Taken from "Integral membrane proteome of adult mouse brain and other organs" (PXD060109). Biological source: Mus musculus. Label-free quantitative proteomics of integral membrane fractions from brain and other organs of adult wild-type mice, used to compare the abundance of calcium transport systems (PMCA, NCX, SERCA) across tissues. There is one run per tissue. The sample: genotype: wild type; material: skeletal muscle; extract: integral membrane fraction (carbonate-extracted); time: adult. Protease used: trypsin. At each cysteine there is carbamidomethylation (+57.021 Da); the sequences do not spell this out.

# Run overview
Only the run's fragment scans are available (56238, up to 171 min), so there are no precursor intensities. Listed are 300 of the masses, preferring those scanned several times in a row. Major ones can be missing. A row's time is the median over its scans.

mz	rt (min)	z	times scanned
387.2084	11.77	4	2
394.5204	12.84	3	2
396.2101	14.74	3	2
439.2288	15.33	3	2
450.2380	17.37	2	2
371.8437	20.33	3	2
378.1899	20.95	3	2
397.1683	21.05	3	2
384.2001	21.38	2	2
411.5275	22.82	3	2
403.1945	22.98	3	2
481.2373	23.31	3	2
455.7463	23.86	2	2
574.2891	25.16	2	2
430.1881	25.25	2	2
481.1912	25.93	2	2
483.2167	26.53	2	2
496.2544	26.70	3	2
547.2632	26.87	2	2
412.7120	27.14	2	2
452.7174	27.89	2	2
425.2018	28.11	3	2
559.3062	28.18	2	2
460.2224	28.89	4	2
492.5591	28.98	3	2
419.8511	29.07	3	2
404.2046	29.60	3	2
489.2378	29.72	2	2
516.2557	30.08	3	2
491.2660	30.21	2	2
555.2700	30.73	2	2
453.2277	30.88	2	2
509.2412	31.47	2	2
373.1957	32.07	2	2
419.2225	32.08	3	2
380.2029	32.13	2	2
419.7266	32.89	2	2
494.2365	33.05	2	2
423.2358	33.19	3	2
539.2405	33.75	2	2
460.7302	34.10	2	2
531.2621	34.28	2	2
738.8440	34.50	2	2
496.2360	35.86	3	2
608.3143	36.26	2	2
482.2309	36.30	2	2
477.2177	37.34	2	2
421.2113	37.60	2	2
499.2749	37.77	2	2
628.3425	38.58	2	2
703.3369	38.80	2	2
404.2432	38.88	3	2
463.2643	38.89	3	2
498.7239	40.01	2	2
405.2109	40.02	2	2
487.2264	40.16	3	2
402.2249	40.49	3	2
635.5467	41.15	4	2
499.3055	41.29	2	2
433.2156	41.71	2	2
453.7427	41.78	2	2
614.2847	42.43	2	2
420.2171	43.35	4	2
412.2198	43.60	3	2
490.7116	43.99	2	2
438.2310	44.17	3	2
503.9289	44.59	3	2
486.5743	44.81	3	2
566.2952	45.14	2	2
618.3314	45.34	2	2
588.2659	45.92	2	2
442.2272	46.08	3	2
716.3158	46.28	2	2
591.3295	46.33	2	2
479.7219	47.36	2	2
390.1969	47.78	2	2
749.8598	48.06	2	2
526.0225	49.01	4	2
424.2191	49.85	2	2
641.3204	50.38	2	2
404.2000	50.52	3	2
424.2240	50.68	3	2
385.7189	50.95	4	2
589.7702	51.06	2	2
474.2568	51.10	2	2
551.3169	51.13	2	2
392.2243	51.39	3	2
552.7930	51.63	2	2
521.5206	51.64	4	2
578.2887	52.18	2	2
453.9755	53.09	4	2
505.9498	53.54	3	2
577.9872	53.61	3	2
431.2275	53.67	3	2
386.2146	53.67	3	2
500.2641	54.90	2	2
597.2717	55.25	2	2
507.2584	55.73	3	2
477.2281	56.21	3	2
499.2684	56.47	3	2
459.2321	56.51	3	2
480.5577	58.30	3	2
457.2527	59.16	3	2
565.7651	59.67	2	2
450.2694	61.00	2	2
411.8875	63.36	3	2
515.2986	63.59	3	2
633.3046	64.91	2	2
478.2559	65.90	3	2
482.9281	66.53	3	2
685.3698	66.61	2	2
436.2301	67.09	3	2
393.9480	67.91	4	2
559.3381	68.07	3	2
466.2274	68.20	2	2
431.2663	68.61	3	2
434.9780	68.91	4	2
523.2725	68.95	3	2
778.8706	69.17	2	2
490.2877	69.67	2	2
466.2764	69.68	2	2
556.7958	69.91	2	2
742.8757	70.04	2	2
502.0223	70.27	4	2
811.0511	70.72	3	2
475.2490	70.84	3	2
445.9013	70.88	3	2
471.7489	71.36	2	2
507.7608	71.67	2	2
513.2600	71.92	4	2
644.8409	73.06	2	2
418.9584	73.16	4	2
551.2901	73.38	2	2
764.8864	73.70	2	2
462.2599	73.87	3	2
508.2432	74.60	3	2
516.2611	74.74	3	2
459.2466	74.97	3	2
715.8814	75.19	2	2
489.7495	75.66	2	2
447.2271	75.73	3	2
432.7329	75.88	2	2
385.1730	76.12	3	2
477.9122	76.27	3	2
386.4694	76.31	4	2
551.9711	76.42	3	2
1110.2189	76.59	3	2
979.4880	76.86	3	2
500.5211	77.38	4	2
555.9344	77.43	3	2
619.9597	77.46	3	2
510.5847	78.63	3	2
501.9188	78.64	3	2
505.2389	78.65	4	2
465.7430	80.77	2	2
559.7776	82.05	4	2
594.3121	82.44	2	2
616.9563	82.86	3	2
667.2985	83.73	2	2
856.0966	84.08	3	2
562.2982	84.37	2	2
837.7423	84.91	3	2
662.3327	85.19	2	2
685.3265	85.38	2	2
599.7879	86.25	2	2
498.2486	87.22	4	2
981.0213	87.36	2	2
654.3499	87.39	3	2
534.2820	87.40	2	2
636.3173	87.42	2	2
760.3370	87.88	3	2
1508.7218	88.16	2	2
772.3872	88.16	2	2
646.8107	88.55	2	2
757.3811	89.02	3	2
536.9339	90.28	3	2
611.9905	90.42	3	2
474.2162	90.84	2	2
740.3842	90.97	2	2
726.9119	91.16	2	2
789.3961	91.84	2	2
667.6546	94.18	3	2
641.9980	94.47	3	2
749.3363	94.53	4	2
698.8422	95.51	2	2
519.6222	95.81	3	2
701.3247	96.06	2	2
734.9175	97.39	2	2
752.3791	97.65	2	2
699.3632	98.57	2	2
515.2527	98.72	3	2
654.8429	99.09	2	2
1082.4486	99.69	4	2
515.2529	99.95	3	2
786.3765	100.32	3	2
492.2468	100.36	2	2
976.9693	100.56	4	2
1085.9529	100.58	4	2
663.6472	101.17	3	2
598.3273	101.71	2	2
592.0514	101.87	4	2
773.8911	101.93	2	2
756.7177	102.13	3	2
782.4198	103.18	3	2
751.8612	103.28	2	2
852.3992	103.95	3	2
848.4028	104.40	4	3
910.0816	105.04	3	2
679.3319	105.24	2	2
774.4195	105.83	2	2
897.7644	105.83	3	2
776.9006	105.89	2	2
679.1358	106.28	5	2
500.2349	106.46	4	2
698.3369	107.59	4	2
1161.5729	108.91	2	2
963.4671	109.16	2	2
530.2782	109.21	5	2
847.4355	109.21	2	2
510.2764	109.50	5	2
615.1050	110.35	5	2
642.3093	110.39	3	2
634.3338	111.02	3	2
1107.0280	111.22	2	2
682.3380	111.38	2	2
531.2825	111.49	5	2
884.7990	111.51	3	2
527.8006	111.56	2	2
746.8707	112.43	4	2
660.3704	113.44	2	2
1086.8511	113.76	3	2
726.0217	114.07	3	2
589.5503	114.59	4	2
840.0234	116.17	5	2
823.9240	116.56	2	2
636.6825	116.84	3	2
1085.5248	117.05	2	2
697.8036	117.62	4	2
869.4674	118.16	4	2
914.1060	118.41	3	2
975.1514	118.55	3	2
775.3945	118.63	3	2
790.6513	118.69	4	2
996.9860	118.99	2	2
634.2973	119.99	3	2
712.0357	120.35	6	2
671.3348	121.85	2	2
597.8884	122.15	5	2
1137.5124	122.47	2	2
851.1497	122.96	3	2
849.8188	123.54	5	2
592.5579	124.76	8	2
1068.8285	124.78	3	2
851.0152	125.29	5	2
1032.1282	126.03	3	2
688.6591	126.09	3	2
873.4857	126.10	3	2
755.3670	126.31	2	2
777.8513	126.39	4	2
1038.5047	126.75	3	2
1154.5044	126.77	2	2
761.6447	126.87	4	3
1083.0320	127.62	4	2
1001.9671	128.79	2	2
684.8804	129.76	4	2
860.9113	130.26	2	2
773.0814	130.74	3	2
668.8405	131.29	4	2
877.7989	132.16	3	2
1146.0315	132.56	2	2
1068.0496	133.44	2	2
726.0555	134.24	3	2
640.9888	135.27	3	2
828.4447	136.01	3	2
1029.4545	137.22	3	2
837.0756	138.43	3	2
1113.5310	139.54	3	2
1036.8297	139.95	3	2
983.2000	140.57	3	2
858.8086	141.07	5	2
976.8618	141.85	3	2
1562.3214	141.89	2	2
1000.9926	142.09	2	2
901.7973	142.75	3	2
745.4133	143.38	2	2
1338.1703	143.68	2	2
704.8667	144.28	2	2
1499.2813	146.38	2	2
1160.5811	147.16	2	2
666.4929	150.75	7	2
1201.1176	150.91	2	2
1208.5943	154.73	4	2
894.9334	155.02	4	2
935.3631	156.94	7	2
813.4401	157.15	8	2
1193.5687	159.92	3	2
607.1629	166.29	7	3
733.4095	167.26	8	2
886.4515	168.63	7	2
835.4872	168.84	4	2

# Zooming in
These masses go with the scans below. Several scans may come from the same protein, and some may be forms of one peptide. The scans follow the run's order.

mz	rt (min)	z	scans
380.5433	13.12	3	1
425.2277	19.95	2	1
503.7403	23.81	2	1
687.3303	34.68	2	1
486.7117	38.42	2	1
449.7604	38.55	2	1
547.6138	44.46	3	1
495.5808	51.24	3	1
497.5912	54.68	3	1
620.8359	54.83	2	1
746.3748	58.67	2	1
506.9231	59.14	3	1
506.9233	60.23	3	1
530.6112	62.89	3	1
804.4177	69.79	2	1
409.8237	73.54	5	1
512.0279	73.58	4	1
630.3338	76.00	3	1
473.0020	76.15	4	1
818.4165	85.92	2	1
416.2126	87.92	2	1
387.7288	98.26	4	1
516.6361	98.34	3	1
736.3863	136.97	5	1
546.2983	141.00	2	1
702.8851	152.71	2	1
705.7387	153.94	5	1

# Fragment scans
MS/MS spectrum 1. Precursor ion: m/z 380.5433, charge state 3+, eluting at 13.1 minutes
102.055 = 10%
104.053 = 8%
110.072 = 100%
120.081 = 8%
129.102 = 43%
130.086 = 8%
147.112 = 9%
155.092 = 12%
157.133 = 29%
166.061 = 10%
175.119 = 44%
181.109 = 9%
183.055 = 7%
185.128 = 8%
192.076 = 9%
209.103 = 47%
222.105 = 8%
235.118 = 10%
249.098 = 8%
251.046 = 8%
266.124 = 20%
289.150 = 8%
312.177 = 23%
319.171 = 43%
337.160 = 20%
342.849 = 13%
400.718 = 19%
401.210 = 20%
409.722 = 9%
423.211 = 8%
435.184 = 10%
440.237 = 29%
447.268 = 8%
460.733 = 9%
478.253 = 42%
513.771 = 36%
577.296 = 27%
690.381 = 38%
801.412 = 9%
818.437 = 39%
Peaks accounted for: {"immonium H": 110.072, "int(AH)": 209.103, "y1+": 175.119, "y7+++": 319.171, "y7++": 478.253, "y6+": 818.437, "y5+": 690.381, "y8++": 513.771, "a2+": 157.133, "y3+": 440.237, "y4+": 577.296, "y2+": 312.177, "int(HQ)": 266.124, "y6-NH3++": 401.210, "int(AHQ)": 337.160, "y8+++": 342.849, "y6++": 409.722, "y6-NH3+": 801.412, "int(AH-CO)": 181.109, "y4++": 289.150, "b2+": 185.128, "y3-NH3+": 423.211}
Call: IAHQLHQHR
Match confidence: 99%

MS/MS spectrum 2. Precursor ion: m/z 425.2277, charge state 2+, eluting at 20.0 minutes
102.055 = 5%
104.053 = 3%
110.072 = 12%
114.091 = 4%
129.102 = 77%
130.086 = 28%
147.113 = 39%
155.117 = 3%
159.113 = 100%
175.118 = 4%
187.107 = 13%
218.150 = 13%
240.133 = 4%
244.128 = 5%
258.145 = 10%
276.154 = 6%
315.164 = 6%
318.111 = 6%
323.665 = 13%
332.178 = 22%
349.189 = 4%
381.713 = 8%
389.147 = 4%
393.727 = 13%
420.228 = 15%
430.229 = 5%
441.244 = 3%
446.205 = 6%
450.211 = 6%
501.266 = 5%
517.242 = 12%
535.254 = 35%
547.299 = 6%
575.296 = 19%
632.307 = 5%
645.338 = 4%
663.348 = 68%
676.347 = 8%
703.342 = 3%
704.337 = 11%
Peaks accounted for: {"a2+": 159.113, "y1-H2O+": 129.102, "y6+": 663.348, "y1+": 147.113, "y5+": 535.254, "y1-NH3+": 130.086, "y6++": 332.178, "y4+": 420.228, "y6-NH3++": 323.665, "b2+": 187.107, "y2+": 218.150, "y5-H2O+": 517.242, "y7++": 381.713, "int(KDA)": 315.164, "int(DAM)": 318.111, "int(KDAM)": 446.205, "b5+": 501.266, "b6+": 632.307, "int(KD)": 244.128, "b4+": 430.229, "y6-H2O+": 645.338, "y3+": 349.189, "int(DAMA)": 389.147, "b7+": 703.342, "immonium M": 104.053}
Call: SVKDAMAK
Match confidence: 99%

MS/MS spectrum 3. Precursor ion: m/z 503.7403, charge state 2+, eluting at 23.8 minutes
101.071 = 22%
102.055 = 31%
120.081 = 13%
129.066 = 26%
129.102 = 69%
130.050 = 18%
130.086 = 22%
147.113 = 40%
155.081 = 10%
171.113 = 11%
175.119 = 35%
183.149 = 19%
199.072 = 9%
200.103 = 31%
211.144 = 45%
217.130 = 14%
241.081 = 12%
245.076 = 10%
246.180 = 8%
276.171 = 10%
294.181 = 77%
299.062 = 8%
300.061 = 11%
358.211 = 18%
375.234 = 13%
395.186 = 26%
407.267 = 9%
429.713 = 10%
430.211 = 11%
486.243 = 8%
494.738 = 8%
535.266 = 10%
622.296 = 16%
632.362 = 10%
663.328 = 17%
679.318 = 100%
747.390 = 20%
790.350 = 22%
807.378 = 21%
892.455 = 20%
Peaks accounted for: {"y6+": 679.318, "y1+": 175.119, "b3+": 200.103, "b2+": 129.066, "y7-H2O++": 395.186, "a2+": 101.071, "y7-NH3+": 790.350, "y7+": 807.378, "y3-NH3+": 358.211, "y5+": 622.296, "y3+": 375.234, "y4+": 535.266, "prec-H2O++": 494.738}
Call: AGAQGSCSLR
Match confidence: 99%

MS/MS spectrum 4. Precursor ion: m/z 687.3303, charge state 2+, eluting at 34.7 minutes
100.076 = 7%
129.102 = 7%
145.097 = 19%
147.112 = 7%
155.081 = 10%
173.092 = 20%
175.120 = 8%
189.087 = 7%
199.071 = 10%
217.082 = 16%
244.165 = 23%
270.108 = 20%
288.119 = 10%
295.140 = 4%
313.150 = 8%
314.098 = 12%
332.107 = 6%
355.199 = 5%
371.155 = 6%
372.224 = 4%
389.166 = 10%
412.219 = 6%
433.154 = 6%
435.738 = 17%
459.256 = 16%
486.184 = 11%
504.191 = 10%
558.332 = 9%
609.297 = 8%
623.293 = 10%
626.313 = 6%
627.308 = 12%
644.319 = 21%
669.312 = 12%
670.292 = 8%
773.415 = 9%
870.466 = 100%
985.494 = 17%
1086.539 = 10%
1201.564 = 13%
Peaks accounted for: {"y8+": 870.466, "y2+": 244.165, "b2+": 173.092, "b3-H2O+": 270.108, "a2+": 145.097, "y9+": 985.494, "y8++": 435.738, "y4+": 459.256, "int(TD)": 217.082, "y11+": 1201.564, "int(DTD-H2O)": 314.098, "int(PSQVSQ)": 627.308, "b5-H2O+": 486.184, "y10+": 1086.539, "b3+": 288.119, "b2-H2O+": 155.081, "b5+": 504.191, "int(TD-H2O)": 199.071, "b4+": 389.166, "y7+": 773.415, "int(PSQ)": 313.150, "int(TD-CO)": 189.087, "y1-H2O+": 129.102, "y1+": 147.112, "int(DTD)": 332.107, "b4-H2O+": 371.155, "int(TDTD)": 433.154, "int(PSQV)": 412.219, "y3-NH3+": 355.199, "int(PSQ-H2O)": 295.140, "y3+": 372.224}
Call: ATDTDPSQVSQPK
Match confidence: 99%

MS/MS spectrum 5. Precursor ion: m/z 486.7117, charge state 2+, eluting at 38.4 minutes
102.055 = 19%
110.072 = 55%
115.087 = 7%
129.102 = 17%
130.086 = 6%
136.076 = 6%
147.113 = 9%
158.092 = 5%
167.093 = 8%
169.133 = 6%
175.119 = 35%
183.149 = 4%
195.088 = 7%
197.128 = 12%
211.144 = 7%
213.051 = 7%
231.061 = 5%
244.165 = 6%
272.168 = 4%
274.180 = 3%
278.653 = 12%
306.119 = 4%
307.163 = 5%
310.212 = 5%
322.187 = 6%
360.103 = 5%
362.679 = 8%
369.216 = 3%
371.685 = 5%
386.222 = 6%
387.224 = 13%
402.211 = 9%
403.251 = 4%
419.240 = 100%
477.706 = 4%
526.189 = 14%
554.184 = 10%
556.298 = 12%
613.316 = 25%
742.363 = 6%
Peaks accounted for: {"y3+": 419.240, "immonium H": 110.072, "y1+": 175.119, "y5+": 613.316, "immonium E": 102.055, "a5+": 526.189, "y4++": 278.653, "y4+": 556.298, "b5+": 554.184, "y3-NH3+": 402.211, "int(GH-CO)": 167.093, "y6-H2O++": 362.679, "b2-H2O+": 213.051, "int(GH)": 195.088, "y6+": 742.363, "y2+": 322.187, "y1-NH3+": 158.092, "b3+": 360.103, "y6++": 371.685, "b2+": 231.061, "y5++": 307.163, "prec-H2O++": 477.706}
Call: (+27.99)-SDEGHPFR
Match confidence: 85%

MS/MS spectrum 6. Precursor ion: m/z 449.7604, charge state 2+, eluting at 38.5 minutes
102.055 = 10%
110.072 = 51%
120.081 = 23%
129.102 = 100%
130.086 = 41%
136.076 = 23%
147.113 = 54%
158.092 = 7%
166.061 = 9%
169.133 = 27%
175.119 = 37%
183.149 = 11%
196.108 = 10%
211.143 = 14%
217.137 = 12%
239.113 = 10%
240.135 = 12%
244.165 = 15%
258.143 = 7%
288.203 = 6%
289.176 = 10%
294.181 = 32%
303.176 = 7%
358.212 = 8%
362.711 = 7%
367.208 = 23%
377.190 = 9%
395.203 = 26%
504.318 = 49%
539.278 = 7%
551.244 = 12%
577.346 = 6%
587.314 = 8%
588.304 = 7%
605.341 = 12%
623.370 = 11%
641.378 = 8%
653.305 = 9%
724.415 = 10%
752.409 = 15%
Peaks accounted for: {"a1+": 129.102, "y1+": 147.113, "immonium H": 110.072, "y4+": 504.318, "y1-NH3+": 130.086, "y2+": 294.181, "b3+": 395.203, "immonium F": 120.081, "a3+": 367.208, "b6+": 752.409, "int(PL)": 211.143, "b5+": 605.341, "b2-H2O+": 240.135, "int(PL-CO)": 183.149, "int(TH)": 239.113, "y6-H2O+": 724.415, "b3-H2O+": 377.190, "y5+": 641.378, "int(PLF)": 358.212, "b2+": 258.143, "y6-H2O++": 362.711, "b5++": 303.176, "a5+": 577.346}
Call: K(+27.99)THPLFK
Match confidence: 60%
Could also be: (+27.99)-KTHPLFK - 25%
Too few site-determining ions to place the modification firmly.

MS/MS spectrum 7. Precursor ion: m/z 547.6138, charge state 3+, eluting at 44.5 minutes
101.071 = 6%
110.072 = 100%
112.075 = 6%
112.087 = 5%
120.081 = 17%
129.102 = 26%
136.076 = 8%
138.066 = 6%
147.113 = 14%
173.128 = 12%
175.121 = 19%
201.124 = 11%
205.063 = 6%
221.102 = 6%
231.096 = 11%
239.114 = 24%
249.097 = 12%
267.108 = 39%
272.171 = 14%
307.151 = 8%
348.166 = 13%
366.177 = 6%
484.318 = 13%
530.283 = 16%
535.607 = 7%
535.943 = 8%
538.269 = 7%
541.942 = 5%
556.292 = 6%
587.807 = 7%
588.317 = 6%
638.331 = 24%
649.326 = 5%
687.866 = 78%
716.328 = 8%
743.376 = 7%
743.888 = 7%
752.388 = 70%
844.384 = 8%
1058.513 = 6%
Peaks accounted for: {"immonium H": 110.072, "y12++": 687.866, "y13++": 752.388, "b2+": 267.108, "a2+": 239.114, "y11++": 638.331, "y1+": 175.121, "b3-H2O+": 348.166, "b2-H2O+": 249.097, "int(VT-CO)": 173.128, "int(VT)": 201.124, "y7-NH3+": 844.384, "y6-NH3+": 716.328, "y9++": 538.269, "y13-H2O++": 743.376, "y10++": 587.807, "immonium Q": 101.071, "y5-NH3+": 556.292, "y9-NH3+": 1058.513, "b3+": 366.177, "prec-NH3+++": 541.942, "b6-H2O+": 649.326, "immonium R-NH3": 112.087}
Call: HEVTVTLQCAGNRR
Match confidence: 90%

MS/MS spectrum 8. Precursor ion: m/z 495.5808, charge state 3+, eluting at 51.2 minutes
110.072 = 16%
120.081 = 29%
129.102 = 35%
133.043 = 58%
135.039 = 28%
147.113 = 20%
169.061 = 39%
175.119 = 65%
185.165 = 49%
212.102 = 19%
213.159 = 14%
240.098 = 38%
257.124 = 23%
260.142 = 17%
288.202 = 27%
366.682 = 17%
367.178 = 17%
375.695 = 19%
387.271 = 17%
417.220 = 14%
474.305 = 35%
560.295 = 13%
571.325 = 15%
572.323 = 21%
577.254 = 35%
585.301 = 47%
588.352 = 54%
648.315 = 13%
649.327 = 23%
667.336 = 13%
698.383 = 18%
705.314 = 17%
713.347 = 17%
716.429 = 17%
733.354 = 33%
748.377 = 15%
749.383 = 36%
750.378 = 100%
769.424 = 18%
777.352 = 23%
Peaks accounted for: {"y1+": 175.119, "immonium C(cam)": 133.043, "y5+": 577.254, "b6-H2O+": 649.327, "y6+": 705.314, "immonium H": 110.072, "y4+": 417.220, "b6+": 667.336}
Call: HEVTVTLQCAGNR
Match confidence: 90%

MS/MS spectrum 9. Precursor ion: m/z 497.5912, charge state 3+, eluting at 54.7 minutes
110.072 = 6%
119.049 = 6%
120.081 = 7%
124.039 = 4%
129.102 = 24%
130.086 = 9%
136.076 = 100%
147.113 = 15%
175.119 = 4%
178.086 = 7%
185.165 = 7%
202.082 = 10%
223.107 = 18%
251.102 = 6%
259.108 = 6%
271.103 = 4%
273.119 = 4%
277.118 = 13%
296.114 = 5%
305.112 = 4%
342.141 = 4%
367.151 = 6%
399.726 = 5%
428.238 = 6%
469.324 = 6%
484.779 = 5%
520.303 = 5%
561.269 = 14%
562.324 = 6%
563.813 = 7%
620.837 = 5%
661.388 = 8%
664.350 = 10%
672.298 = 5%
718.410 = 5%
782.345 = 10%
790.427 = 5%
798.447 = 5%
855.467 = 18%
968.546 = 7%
Peaks accounted for: {"immonium Y": 136.076, "y1-H2O+": 129.102, "a2+": 223.107, "y8+": 855.467, "y1+": 147.113, "int(SN)": 202.082, "y13++": 664.350, "y1-NH3+": 130.086, "y6+": 661.388, "y11++": 563.813, "y9+": 968.546, "y5+": 562.324, "b2+": 251.102, "immonium H": 110.072, "y8++": 428.238, "y9++": 484.779, "y12++": 620.837, "y7+": 798.447, "y10++": 520.303, "y7++": 399.726, "int(NSA)": 273.119}
Call: YSNSALGHVNSTIK
Match confidence: 99%

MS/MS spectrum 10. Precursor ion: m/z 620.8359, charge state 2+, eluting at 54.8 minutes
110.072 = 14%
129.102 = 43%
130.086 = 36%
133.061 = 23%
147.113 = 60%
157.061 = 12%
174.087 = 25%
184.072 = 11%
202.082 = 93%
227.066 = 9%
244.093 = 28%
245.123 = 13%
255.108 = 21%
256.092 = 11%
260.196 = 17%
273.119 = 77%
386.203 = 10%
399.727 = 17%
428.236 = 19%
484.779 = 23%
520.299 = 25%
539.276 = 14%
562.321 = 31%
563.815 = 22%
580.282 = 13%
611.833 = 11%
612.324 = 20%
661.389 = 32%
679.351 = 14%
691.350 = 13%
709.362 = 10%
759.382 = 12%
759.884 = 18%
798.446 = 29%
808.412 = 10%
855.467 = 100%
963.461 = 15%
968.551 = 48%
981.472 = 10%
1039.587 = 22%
Relative to scan 9, the neutral mass is about 250.09 Da lighter. Shared peaks include scan 9's y7+, y7++, y8+, y8++, y9+, y9++, y10++ and y11++.
Peaks accounted for: {"y8+": 855.467, "b2+": 202.082, "b3+": 273.119, "y1+": 147.113, "y9+": 968.551, "y1-H2O+": 129.102, "y1-NH3+": 130.086, "y6+": 661.389, "y5+": 562.321, "y7+": 798.446, "y10++": 520.299, "a2+": 174.087, "y9++": 484.779, "y11++": 563.815, "y10+": 1039.587, "b3-H2O+": 255.108, "prec-NH3++": 612.324, "y8++": 428.236, "y7++": 399.727, "y2+": 260.196, "b10-H2O+": 963.461, "immonium H": 110.072, "b7+": 679.351, "b6+": 580.282, "a3+": 245.123, "b2-H2O+": 184.072, "b3-NH3+": 256.092, "prec-H2O++": 611.833, "b4+": 386.203, "b10+": 981.472}
Call: NSALGHVNSTIK
Match confidence: 99%

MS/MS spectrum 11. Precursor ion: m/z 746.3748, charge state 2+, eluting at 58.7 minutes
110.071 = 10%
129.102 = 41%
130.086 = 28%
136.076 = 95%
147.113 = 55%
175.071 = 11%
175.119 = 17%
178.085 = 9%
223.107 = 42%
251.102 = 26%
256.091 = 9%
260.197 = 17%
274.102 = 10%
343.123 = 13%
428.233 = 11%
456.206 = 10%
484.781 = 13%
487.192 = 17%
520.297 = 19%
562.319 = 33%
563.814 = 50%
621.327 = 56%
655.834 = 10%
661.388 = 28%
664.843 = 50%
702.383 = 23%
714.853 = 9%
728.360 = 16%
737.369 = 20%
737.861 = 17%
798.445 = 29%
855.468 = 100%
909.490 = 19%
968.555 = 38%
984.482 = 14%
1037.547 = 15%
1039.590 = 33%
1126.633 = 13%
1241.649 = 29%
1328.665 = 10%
Relative to scan 9, this peptide measures about 0.98 Da heavier. Shared peaks include scan 9's y6+, y7+, y8+, y8++, y9+, y9++, y10++ and y11++. Moved by the same mass, divided by the ion's charge: scan 9's y12++ to 621.327, y13++ to 664.843.
Peaks accounted for: {"y8+": 855.468, "immonium Y": 136.076, "y12++": 621.327, "y1+": 147.113, "y11++": 563.814, "y13++": 664.843, "a2+": 223.107, "y1-H2O+": 129.102, "y9+": 968.555, "y5+": 562.319, "y10+": 1039.590, "y12+": 1241.649, "y7+": 798.445, "y1-NH3+": 130.086, "y6+": 661.388, "b2+": 251.102, "prec-H2O++": 737.369, "y10++": 520.297, "prec-NH3++": 737.861, "y2+": 260.197, "y9++": 484.781, "y8++": 428.233, "y13-H2O++": 655.834, "immonium H": 110.071, "int(N(+0.98)SA)": 274.102, "int(N(+0.98)SA-H2O)": 256.091}
Call: YSN(+0.98)SALGHVNSTIK
Match confidence: 99%

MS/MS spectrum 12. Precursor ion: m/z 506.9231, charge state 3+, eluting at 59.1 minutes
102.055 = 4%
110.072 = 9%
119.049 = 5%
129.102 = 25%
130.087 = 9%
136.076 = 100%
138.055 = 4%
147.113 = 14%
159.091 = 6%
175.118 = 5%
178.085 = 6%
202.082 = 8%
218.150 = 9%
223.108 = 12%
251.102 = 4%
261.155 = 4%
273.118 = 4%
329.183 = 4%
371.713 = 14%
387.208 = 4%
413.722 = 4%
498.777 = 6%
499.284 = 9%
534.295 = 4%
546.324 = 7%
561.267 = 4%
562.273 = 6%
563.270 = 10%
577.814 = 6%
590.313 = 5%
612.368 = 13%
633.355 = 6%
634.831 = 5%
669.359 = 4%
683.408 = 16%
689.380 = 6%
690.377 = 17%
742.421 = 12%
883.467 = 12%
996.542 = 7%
Relative to scan 9, the neutral mass is about 28.00 Da heavier. Recurring here: that scan's b2+ and y1+. Moved by the same mass, divided by the ion's charge: that scan's y5+ to 590.313, y6+ to 689.380, y7++ to 413.722, y8+ to 883.467, y9+ to 996.542.
Peaks accounted for: {"immonium Y": 136.076, "y1-H2O+": 129.102, "y1+": 147.113, "a2+": 223.108, "y8+": 883.467, "immonium H": 110.072, "y1-NH3+": 130.087, "int(SN)": 202.082, "y9+": 996.542, "y11++": 577.814, "y9++": 498.777, "y6+": 689.380, "y5+": 590.313, "y12++": 634.831, "b2+": 251.102, "y10++": 534.295, "y7++": 413.722, "int(SALG)": 329.183, "int(NSA)": 273.118}
Call: YSNSALGHVNS(+27.99)TIK
Match confidence: 55%
Could also be: YSNSALGHVNST(+27.99)IK - 30%
Too few site-determining ions to place the modification firmly.

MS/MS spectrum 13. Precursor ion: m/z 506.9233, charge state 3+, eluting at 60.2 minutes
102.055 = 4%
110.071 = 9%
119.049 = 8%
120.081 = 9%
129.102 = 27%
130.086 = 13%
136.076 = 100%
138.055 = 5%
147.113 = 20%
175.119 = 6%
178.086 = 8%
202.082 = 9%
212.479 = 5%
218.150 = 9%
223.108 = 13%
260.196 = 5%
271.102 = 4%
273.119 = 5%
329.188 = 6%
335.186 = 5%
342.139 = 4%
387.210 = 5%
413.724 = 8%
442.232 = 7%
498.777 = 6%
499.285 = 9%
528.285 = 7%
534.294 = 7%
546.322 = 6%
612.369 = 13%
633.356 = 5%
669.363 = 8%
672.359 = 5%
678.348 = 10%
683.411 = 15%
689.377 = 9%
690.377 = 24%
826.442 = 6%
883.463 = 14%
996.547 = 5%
Compared with scan 9, the neutral mass is about 28.00 Da heavier. Shared peaks include that scan's y1+. Shifted by that mass, divided by the ion's charge: scan 9's y6+ to 689.377, y7+ to 826.442, y7++ to 413.724, y8+ to 883.463, y8++ to 442.232.
Peaks accounted for: {"immonium Y": 136.076, "y1-H2O+": 129.102, "y1+": 147.113, "y8+": 883.463, "a2+": 223.108, "y1-NH3+": 130.086, "y13++": 678.348, "y6+": 689.377, "immonium H": 110.071, "int(SN)": 202.082, "y7++": 413.724, "y10++": 534.294, "y8++": 442.232, "y9++": 498.777, "y7+": 826.442, "y9+": 996.547, "y6-NH3+": 672.359, "y2+": 260.196, "int(NSA)": 273.119}
Call: YSNSALGHVNS(+27.99)TIK
Match confidence: 55%
Could also be: YSNSALGHVNST(+27.99)IK - 30%
Too few site-determining ions to place the modification firmly.

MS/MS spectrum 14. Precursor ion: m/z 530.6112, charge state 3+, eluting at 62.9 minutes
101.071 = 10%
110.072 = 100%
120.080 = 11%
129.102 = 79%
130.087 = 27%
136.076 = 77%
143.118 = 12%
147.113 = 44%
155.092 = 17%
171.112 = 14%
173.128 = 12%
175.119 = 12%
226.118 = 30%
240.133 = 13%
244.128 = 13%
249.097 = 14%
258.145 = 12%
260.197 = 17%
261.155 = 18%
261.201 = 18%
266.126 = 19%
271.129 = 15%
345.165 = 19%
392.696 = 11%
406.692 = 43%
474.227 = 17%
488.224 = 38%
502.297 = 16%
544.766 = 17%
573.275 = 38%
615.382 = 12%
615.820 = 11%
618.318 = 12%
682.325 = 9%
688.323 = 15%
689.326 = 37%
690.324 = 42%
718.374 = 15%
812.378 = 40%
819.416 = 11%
Peaks accounted for: {"immonium H": 110.072, "y1-H2O+": 129.102, "immonium Y": 136.076, "y1+": 147.113, "b7++": 406.692, "b7+": 812.378, "b10++": 573.275, "b8++": 488.224, "y1-NH3+": 130.087, "b2+": 266.126, "y2+": 261.155, "b9++": 544.766, "y5+": 502.297, "y13-NH3++": 718.374, "b2-NH3+": 249.097, "int(LG)": 171.112, "y2-NH3+": 244.128, "y6+": 615.382, "int(LG-CO)": 143.118, "immonium Q": 101.071}
Call: HQAQID(-18.01)HYLGLANK
Match confidence: 85%

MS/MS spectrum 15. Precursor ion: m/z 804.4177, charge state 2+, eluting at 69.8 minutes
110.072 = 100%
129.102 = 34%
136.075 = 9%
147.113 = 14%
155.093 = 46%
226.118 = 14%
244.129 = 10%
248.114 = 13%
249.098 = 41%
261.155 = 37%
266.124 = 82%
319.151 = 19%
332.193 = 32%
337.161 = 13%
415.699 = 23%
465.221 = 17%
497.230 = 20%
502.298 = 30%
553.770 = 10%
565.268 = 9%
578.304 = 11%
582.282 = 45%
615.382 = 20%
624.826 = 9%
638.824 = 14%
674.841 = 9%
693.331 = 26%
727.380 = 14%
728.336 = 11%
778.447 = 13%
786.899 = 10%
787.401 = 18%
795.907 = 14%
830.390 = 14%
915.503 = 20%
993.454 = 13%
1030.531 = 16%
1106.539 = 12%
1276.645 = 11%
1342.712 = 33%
Relative to scan 14, the neutral mass is about 18.01 Da heavier. The peaks in common include that scan's b2+, y1+, y2+, y5+ and y6+. Moved by the same mass, divided by the ion's charge: scan 14's b7+ to 830.390, b7++ to 415.699, b8++ to 497.230, b9++ to 553.770, b10++ to 582.282.
Peaks accounted for: {"immonium H": 110.072, "b2+": 266.124, "b10++": 582.282, "b2-NH3+": 249.098, "y2+": 261.155, "y1-H2O+": 129.102, "y12+": 1342.712, "y3+": 332.193, "y5+": 502.298, "b6+": 693.331, "b7++": 415.699, "y6+": 615.382, "y8+": 915.503, "b8++": 497.230, "b3-H2O+": 319.151, "b4+": 465.221, "y9+": 1030.531, "b11++": 638.824, "prec-NH3++": 795.907, "y1+": 147.113, "b7+": 830.390, "y13-NH3++": 727.380, "b8+": 993.454, "b2-H2O+": 248.114, "y7+": 778.447, "b3+": 337.161, "b9+": 1106.539, "b5+": 578.304, "b11+": 1276.645, "y2-NH3+": 244.129, "b9++": 553.770, "immonium Y": 136.075}
Call: HQAQIDHYLGLANK
Match confidence: 99%

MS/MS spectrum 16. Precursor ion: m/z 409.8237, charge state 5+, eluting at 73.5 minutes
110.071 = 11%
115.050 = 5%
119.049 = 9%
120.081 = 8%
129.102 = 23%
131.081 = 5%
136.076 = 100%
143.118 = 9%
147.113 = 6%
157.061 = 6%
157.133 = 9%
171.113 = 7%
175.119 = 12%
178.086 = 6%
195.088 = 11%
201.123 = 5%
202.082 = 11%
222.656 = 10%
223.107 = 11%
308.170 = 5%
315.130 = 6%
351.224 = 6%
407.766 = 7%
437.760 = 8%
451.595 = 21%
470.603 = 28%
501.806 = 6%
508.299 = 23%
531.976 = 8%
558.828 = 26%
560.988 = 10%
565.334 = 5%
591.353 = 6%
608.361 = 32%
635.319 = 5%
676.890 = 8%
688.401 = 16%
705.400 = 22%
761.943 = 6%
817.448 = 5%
Compared with scan 9, the neutral mass is about 554.33 Da heavier. Shifted by that mass, divided by the ion's charge: that scan's y7++ to 676.890 (y11++ here), y8++ to 705.400 (y12++ here), y9++ to 761.943 (y13++ here).
Peaks accounted for: {"immonium Y": 136.076, "y10++": 608.361, "y12+++": 470.603, "y9++": 558.828, "y13+++": 508.299, "y12++": 705.400, "y11+++": 451.595, "y1+": 175.119, "immonium H": 110.071, "a2+": 223.107, "int(GH)": 195.088, "int(SN)": 202.082, "y15+++": 560.988, "y3++": 222.656, "int(LG-CO)": 143.118, "y11++": 676.890, "y14+++": 531.976, "int(LG)": 171.113, "y6++": 407.766, "y8++": 501.806, "y13++": 761.943, "y5++": 351.224, "int(LGH)": 308.170}
Call: YSNSALGHVNSTIKELRR
Match confidence: 99%

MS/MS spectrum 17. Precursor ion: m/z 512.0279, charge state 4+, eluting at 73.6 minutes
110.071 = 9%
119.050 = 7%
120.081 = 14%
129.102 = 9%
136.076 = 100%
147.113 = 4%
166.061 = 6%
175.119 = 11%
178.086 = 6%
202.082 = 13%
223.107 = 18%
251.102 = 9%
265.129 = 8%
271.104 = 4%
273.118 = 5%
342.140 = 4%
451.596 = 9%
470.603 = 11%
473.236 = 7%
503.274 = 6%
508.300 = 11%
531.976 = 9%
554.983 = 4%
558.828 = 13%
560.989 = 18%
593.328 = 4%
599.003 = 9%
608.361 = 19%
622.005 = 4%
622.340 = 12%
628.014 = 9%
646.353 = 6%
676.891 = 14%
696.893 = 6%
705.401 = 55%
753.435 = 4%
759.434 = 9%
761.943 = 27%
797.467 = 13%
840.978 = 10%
Same neutral mass as scan 16, at another charge and at about the same time. Recurring here: scan 16's y11++, y11+++, y12++, y12+++, y13++, y13+++, y14+++ and y15+++.
Peaks accounted for: {"immonium Y": 136.076, "y12++": 705.401, "y13++": 761.943, "y10++": 608.361, "a2+": 223.107, "y15+++": 560.989, "y11++": 676.891, "y14++": 797.467, "y9++": 558.828, "int(SN)": 202.082, "y1+": 175.119, "y13+++": 508.300, "y12+++": 470.603, "y15++": 840.978, "y17+++": 628.014, "immonium H": 110.071, "y14+++": 531.976, "b2+": 251.102, "y11+++": 451.596, "y16+++": 599.003, "y12-NH3++": 696.893, "int(NSA)": 273.118, "y13-NH3++": 753.435}
Call: YSNSALGHVNSTIKELRR
Match confidence: 99%

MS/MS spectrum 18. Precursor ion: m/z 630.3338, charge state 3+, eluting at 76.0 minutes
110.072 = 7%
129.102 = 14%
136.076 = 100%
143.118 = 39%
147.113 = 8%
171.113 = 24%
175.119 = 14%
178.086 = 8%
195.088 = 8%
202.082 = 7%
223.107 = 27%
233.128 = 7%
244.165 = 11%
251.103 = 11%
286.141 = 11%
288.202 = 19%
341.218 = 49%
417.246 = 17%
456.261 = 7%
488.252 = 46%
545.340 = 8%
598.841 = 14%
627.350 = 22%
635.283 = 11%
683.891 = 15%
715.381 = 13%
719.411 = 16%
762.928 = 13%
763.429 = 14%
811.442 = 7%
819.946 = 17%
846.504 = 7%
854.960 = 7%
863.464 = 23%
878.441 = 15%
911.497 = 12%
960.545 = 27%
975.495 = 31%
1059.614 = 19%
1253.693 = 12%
Compared with scan 16, this peptide measures about 156.10 Da lighter. The peaks in common include scan 16's y1+. Shifted by that mass, divided by the ion's charge: scan 16's y11++ to 598.841 (y10++ here), y12++ to 627.350 (y11++ here), y13++ to 683.891 (y12++ here).
Peaks accounted for: {"immonium Y": 136.076, "y8+": 960.545, "a2+": 223.107, "y16++": 863.464, "y11++": 627.350, "y2+": 288.202, "y9+": 1059.614, "y15++": 819.946, "y3+": 417.246, "y13++": 719.411, "y12++": 683.891, "y1+": 175.119, "y14++ 13C": 763.429, "y10++": 598.841, "y14++": 762.928, "y11+": 1253.693, "b2+": 251.103, "y4+": 545.340, "int(GH)": 195.088, "immonium H": 110.072, "y15-NH3++": 811.442, "y7+": 846.504, "int(SN)": 202.082}
Call: YSNSALGHVNSTIKELR
Match confidence: 99%
Likely interfering peptide: GLDPYNM(+15.99)LPPK [z=2] - y1+ 147.113, b2+ 171.113, y2+ 244.165, b3+ 286.141, y3+ 341.218, y6+ 715.381, y7+ 878.441, y8+ 975.495

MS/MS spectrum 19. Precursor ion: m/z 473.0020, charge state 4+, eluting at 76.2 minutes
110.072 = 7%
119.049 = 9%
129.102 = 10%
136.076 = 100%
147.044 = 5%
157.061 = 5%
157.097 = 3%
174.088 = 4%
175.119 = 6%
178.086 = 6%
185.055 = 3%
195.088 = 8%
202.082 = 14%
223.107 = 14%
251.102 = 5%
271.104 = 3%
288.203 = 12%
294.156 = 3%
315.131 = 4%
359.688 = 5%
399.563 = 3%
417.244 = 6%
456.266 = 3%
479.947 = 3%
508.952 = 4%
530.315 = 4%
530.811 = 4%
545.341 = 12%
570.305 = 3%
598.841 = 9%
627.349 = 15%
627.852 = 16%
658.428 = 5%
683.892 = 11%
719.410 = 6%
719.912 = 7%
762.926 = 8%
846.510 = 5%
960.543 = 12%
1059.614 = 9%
Same neutral mass as scan 18, in a different charge state and at about the same time. The peaks in common include scan 18's y7+, y8+, y9+, y10++, y11++, y12++, y13++ and y14++.
Peaks accounted for: {"immonium Y": 136.076, "y11++ 13C": 627.852, "y11++": 627.349, "a2+": 223.107, "int(SN)": 202.082, "y8+": 960.543, "y4+": 545.341, "y2+": 288.203, "y12++": 683.892, "y10++": 598.841, "y9+": 1059.614, "y14++": 762.926, "int(GH)": 195.088, "y13++ 13C": 719.912, "immonium H": 110.072, "y13++": 719.410, "y3+": 417.244, "y1+": 175.119, "y5+": 658.428, "b2+": 251.102, "y7+": 846.510, "int(SN-CO)": 174.088, "y9++ 13C": 530.811, "y9++": 530.315, "y14+++": 508.952, "y13+++": 479.947, "y10+++": 399.563, "y12+++": 456.266, "int(GHV)": 294.156}
Call: YSNSALGHVNSTIKELR
Match confidence: 99%

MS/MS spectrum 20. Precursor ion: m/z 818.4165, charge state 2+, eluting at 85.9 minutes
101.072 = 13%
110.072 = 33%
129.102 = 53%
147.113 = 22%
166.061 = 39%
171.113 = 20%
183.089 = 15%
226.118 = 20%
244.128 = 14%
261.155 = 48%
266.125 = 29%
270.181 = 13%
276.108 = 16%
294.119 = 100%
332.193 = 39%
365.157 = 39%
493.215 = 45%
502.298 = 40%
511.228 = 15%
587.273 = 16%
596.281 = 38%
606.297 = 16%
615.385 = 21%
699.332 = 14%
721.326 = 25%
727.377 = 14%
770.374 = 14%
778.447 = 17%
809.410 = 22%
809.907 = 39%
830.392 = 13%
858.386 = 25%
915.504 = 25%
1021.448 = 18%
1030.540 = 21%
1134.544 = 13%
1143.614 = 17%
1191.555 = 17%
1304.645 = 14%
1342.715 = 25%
Compared with scan 15, this peptide measures about 28.00 Da heavier. The peaks in common include scan 15's y2+, y3+, y5+, y6+, y7+, y8+, y9+ and y12+. Shifted by that mass: scan 15's b2+ to 294.119, b3+ to 365.157, b4+ to 493.215, b5+ to 606.297, b6+ to 721.326.
Peaks accounted for: {"b2+": 294.119, "y1-H2O+": 129.102, "y2+": 261.155, "b4+": 493.215, "y5+": 502.298, "prec-NH3++": 809.907, "y3+": 332.193, "b1+": 166.061, "b3+": 365.157, "b10++": 596.281, "immonium H": 110.072, "a2+": 266.125, "b7+": 858.386, "b6+": 721.326, "y8+": 915.504, "y12+": 1342.715, "prec-H2O++": 809.410, "y1+": 147.113, "y6+": 615.385, "y9+": 1030.540, "int(LG)": 171.113, "b8+": 1021.448, "b10+": 1191.555, "y10+": 1143.614, "y7+": 778.447, "b2-H2O+": 276.108, "b5+": 606.297, "b10-H2O++": 587.273, "b8++": 511.228, "y2-NH3+": 244.128, "y13-NH3++": 727.377, "b11+": 1304.645, "immonium Q": 101.072, "a7+": 830.392}
Call: (+27.99)-HQAQIDHYLGLANK
Match confidence: 90%

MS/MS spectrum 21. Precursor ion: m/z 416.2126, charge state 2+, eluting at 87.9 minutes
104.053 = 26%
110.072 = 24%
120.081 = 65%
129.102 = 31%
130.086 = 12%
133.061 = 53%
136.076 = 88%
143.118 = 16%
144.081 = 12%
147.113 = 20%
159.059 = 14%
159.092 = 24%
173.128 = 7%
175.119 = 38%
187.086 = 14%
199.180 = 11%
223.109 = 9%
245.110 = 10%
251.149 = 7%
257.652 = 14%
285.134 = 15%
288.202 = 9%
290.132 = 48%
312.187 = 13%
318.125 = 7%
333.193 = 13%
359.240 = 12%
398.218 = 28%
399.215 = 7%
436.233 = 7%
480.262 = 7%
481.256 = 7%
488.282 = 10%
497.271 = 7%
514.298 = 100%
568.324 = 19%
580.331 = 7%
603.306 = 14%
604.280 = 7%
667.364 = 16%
Peaks accounted for: {"immonium F": 120.081, "y1+": 133.061, "b3+": 398.218, "immonium M": 104.053, "immonium H": 110.072, "b5+": 568.324}
Call: LFHLGMN
Match confidence: 95%

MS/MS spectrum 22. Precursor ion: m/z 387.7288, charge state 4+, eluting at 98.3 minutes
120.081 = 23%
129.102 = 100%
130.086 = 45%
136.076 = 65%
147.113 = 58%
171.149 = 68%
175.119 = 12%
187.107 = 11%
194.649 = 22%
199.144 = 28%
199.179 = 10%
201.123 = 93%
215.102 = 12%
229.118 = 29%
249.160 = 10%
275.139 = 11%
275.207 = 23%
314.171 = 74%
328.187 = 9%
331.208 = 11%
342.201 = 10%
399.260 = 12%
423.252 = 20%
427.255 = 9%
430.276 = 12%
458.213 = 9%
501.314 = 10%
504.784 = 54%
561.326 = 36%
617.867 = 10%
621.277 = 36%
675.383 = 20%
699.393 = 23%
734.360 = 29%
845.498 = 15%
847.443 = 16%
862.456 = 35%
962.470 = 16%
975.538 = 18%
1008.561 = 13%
Peaks accounted for: {"y1-H2O+": 129.102, "int(DL-CO)": 201.123, "b3+": 314.171, "a2+": 171.149, "immonium Y": 136.076, "y1+": 147.113, "y7++": 504.784, "y1-NH3+": 130.086, "int(YWRD)": 621.277, "y8++": 561.326, "int(DL)": 229.118, "b2+": 199.144, "y2+": 275.207, "y3++": 194.649, "y10++": 675.383, "y6++": 423.252, "y6+": 845.498, "y7+": 1008.561, "a4+": 399.260, "int(VD)": 215.102, "int(VD-CO)": 187.107, "y9++": 617.867, "int(DLL)": 342.201, "b4+": 427.255, "int(VDL)": 328.187, "int(WRD)": 458.213}
Call: VVDLLYWRDIKK
Match confidence: 99%

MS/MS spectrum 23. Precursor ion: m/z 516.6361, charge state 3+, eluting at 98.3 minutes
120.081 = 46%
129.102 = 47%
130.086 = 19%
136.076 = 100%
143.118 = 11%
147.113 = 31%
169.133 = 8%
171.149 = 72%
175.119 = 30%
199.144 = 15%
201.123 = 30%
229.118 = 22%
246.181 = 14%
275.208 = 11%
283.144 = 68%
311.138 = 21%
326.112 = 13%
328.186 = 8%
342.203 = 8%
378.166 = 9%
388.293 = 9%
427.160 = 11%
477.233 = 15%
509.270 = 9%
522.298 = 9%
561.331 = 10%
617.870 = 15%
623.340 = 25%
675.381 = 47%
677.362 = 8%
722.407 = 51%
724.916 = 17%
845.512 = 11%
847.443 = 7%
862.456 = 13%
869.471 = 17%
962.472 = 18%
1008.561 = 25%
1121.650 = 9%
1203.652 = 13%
The same neutral mass as scan 22, at another charge and at about the same time. The peaks in common include scan 22's b2+, y1+, y2+, y7+, y8++, y9++ and y10++.
Peaks accounted for: {"immonium Y": 136.076, "a2+": 171.149, "y10++": 675.381, "y1-H2O+": 129.102, "y1+": 147.113, "int(DL-CO)": 201.123, "y7+": 1008.561, "int(DL)": 229.118, "y1-NH3+": 130.086, "y11++": 724.916, "y9++": 617.870, "b2+": 199.144, "y2+": 275.208, "y8++": 561.331, "y3+": 388.293, "y8+": 1121.650, "int(DLL)": 342.203, "int(VDL)": 328.186}
Call: VVDLLYWRDIKK
Match confidence: 99%

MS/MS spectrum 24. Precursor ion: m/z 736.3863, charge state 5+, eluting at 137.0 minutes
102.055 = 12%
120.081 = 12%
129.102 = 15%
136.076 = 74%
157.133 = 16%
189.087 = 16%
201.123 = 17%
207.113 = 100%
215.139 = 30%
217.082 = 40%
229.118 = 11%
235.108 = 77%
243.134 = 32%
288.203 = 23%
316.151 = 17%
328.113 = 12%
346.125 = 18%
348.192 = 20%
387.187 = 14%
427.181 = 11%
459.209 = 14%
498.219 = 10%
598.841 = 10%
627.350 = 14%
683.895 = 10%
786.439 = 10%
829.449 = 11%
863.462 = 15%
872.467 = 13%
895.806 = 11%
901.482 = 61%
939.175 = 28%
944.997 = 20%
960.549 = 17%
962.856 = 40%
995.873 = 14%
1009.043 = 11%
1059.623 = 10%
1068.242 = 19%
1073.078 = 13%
Relative to scan 18, the neutral mass is about 1788.92 Da heavier. Shared peaks include scan 18's y2+, y8+, y9+, y10++, y11++, y12++ and y16++.
Peaks accounted for: {"a2+": 207.113, "b2+": 235.108, "immonium Y": 136.076, "y24+++": 901.482, "int(ES)": 217.082, "y26+++": 962.856, "int(LE)": 243.134, "int(TI)": 215.139, "y25+++": 939.175, "y2+": 288.203, "b3+": 348.192, "y17++": 944.997, "int(ESE)": 346.125, "int(SEV)": 316.151, "y8+": 960.549, "int(IS)": 201.123, "int(ST)": 189.087, "y16++": 863.462, "int(SEVA)": 387.187, "y11++": 627.350, "int(LESE)": 459.209, "y27+++": 995.873, "y19++": 1073.078, "y23+++": 872.467, "immonium E": 102.055, "int(ESE-H2O)": 328.113, "y18++": 1009.043, "int(EV)": 229.118, "y22+++": 829.449, "y21+++": 786.439, "y10++": 598.841, "y9+": 1059.623, "y12++": 683.895}
Call: AYLESEVAISEELVQKYSNSALGHVNSTIKELR
Match confidence: 99%

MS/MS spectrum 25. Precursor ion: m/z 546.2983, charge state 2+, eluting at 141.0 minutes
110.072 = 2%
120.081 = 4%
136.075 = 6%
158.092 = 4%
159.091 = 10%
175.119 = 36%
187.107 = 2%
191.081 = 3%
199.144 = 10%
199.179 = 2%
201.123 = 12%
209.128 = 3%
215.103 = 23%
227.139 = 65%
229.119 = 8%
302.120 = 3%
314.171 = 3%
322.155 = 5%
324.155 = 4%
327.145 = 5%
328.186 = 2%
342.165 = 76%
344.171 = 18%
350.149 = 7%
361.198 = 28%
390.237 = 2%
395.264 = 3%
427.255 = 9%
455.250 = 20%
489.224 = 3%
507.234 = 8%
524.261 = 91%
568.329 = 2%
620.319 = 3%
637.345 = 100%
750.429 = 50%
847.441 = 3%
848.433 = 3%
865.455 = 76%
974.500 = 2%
Peaks accounted for: {"y4+": 637.345, "y3+": 524.261, "b3+": 342.165, "y6+": 865.455, "b2+": 227.139, "y5+": 750.429, "y1+": 175.119, "y2+": 361.198, "int(VD)": 215.103, "b4+": 455.250, "y2-NH3+": 344.171, "int(DL-CO)": 201.123, "a2+": 199.144, "immonium W": 159.091, "a4+": 427.255, "y3-NH3+": 507.234, "int(DL)": 229.119, "int(YW)": 350.149, "immonium Y": 136.075, "int(YW-CO)": 322.155, "b3-H2O+": 324.155, "y1-NH3+": 158.092, "y6-H2O+": 847.441, "b2-H2O+": 209.128, "y4-NH3+": 620.319, "y6-NH3+": 848.433, "a3+": 314.171, "int(VDL)": 328.186, "b5+": 568.329, "int(VD-CO)": 187.107, "int(LLY)": 390.237}
Call: (+27.99)-VVDLLYWR
Match confidence: 80%

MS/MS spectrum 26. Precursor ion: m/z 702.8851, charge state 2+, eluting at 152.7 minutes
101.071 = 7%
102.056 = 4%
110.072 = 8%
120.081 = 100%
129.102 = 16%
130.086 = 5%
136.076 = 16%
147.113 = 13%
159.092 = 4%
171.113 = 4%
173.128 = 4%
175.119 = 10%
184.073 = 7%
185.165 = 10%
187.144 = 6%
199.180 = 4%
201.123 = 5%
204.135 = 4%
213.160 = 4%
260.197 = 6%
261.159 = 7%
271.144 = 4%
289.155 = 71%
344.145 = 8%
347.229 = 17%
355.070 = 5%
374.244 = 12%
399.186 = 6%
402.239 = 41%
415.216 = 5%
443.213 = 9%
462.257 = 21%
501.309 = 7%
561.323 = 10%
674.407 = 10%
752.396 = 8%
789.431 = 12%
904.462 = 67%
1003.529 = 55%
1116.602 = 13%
Peaks accounted for: {"immonium F": 120.081, "b2+": 289.155, "y8+": 904.462, "y9+": 1003.529, "b3+": 402.239, "y4+": 462.257, "y3+": 347.229, "y1-H2O+": 129.102, "y1+": 147.113, "y7+": 789.431, "a3+": 374.244, "int(LV-CO)": 185.165, "y6+": 674.407, "y5+": 561.323, "int(LVDD)": 443.213, "int(DDL)": 344.145, "b4+": 501.309, "a2+": 261.159, "y2+": 260.197, "y1-NH3+": 130.086, "int(SL)": 201.123, "int(LVDS)": 415.216, "int(SL-CO)": 173.128, "b2-H2O+": 271.144, "int(LV)": 213.160}
Call: (+27.99)-LFLVDDLVDSLK
Match confidence: 85%

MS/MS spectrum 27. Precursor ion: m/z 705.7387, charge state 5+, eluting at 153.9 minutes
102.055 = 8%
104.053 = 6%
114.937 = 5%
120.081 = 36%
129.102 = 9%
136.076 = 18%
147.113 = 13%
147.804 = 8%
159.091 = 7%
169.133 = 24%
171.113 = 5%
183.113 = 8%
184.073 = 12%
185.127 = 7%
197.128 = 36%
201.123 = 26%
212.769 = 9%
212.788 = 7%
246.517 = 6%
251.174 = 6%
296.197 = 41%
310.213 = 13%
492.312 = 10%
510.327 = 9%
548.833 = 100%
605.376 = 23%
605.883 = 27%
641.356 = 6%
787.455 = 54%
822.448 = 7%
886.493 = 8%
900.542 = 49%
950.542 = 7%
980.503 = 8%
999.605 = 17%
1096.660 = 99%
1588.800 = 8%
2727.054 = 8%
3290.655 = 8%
Peaks accounted for: none made
Call: no confident match

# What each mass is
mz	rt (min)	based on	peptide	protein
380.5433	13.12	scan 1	IAHQLHQHR	Susd2
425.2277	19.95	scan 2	SVKDAMAK	Rtn4
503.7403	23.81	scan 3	AGAQGSCSLR	Susd2
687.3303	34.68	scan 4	ATDTDPSQVSQPK	Emilin2
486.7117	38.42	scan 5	(+27.99)-SDEGHPFR	Rtn4
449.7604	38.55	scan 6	K(+27.99)THPLFK (site uncertain)	Mt-Cyb
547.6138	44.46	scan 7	HEVTVTLQCAGNRR	Suox
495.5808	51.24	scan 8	HEVTVTLQCAGNR	Suox
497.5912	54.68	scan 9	YSNSALGHVNSTIK	Rtn4
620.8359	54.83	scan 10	NSALGHVNSTIK	Rtn4
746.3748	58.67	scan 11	YSN(+0.98)SALGHVNSTIK	Rtn4
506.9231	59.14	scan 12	YSNSALGHVNS(+27.99)TIK (site uncertain)	Rtn4
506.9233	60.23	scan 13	YSNSALGHVNS(+27.99)TIK (site uncertain)	Rtn4
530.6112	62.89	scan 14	HQAQID(-18.01)HYLGLANK	Rtn4
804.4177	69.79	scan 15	HQAQIDHYLGLANK	Rtn4
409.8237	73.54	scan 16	YSNSALGHVNSTIKELRR	Rtn4
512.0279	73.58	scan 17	YSNSALGHVNSTIKELRR	Rtn4
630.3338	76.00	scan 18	YSNSALGHVNSTIKELR	Rtn4
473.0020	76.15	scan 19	YSNSALGHVNSTIKELR	Rtn4
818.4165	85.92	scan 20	(+27.99)-HQAQIDHYLGLANK	Rtn4
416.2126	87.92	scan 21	LFHLGMN	Sqor
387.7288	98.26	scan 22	VVDLLYWRDIKK	Rtn4
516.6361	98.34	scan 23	VVDLLYWRDIKK	Rtn4
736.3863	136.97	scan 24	AYLESEVAISEELVQKYSNSALGHVNSTIKELR	Rtn4
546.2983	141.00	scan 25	(+27.99)-VVDLLYWR (uncertain)	Rtn4, if the peptide is right
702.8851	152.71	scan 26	(+27.99)-LFLVDDLVDSLK	Rtn4
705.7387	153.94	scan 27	unknown	-

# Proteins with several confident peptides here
- Scans 1 and 3: 2 peptides of Sushi domain-containing protein 2 (Susd2, Q9DBX3). These scans cover residues 23-32 and 704-712 of its 820 residues.
- Scans 2, 5, 9, 10, 11, 12, 13, 14, 15, 16, 17, 18, 19, 20, 22, 23, 24 and 26: 10 peptides of Reticulon-4 (Rtn4, Q99P72). These scans cover residues 975-986, 1037-1090 and 1128-1149 of its 1162 residues. Scan 25 may belong here too.
- Scans 7 and 8: 2 peptides of Sulfite oxidase, mitochondrial (Suox, Q8R086). These scans cover residues 257-270 of its 546 residues.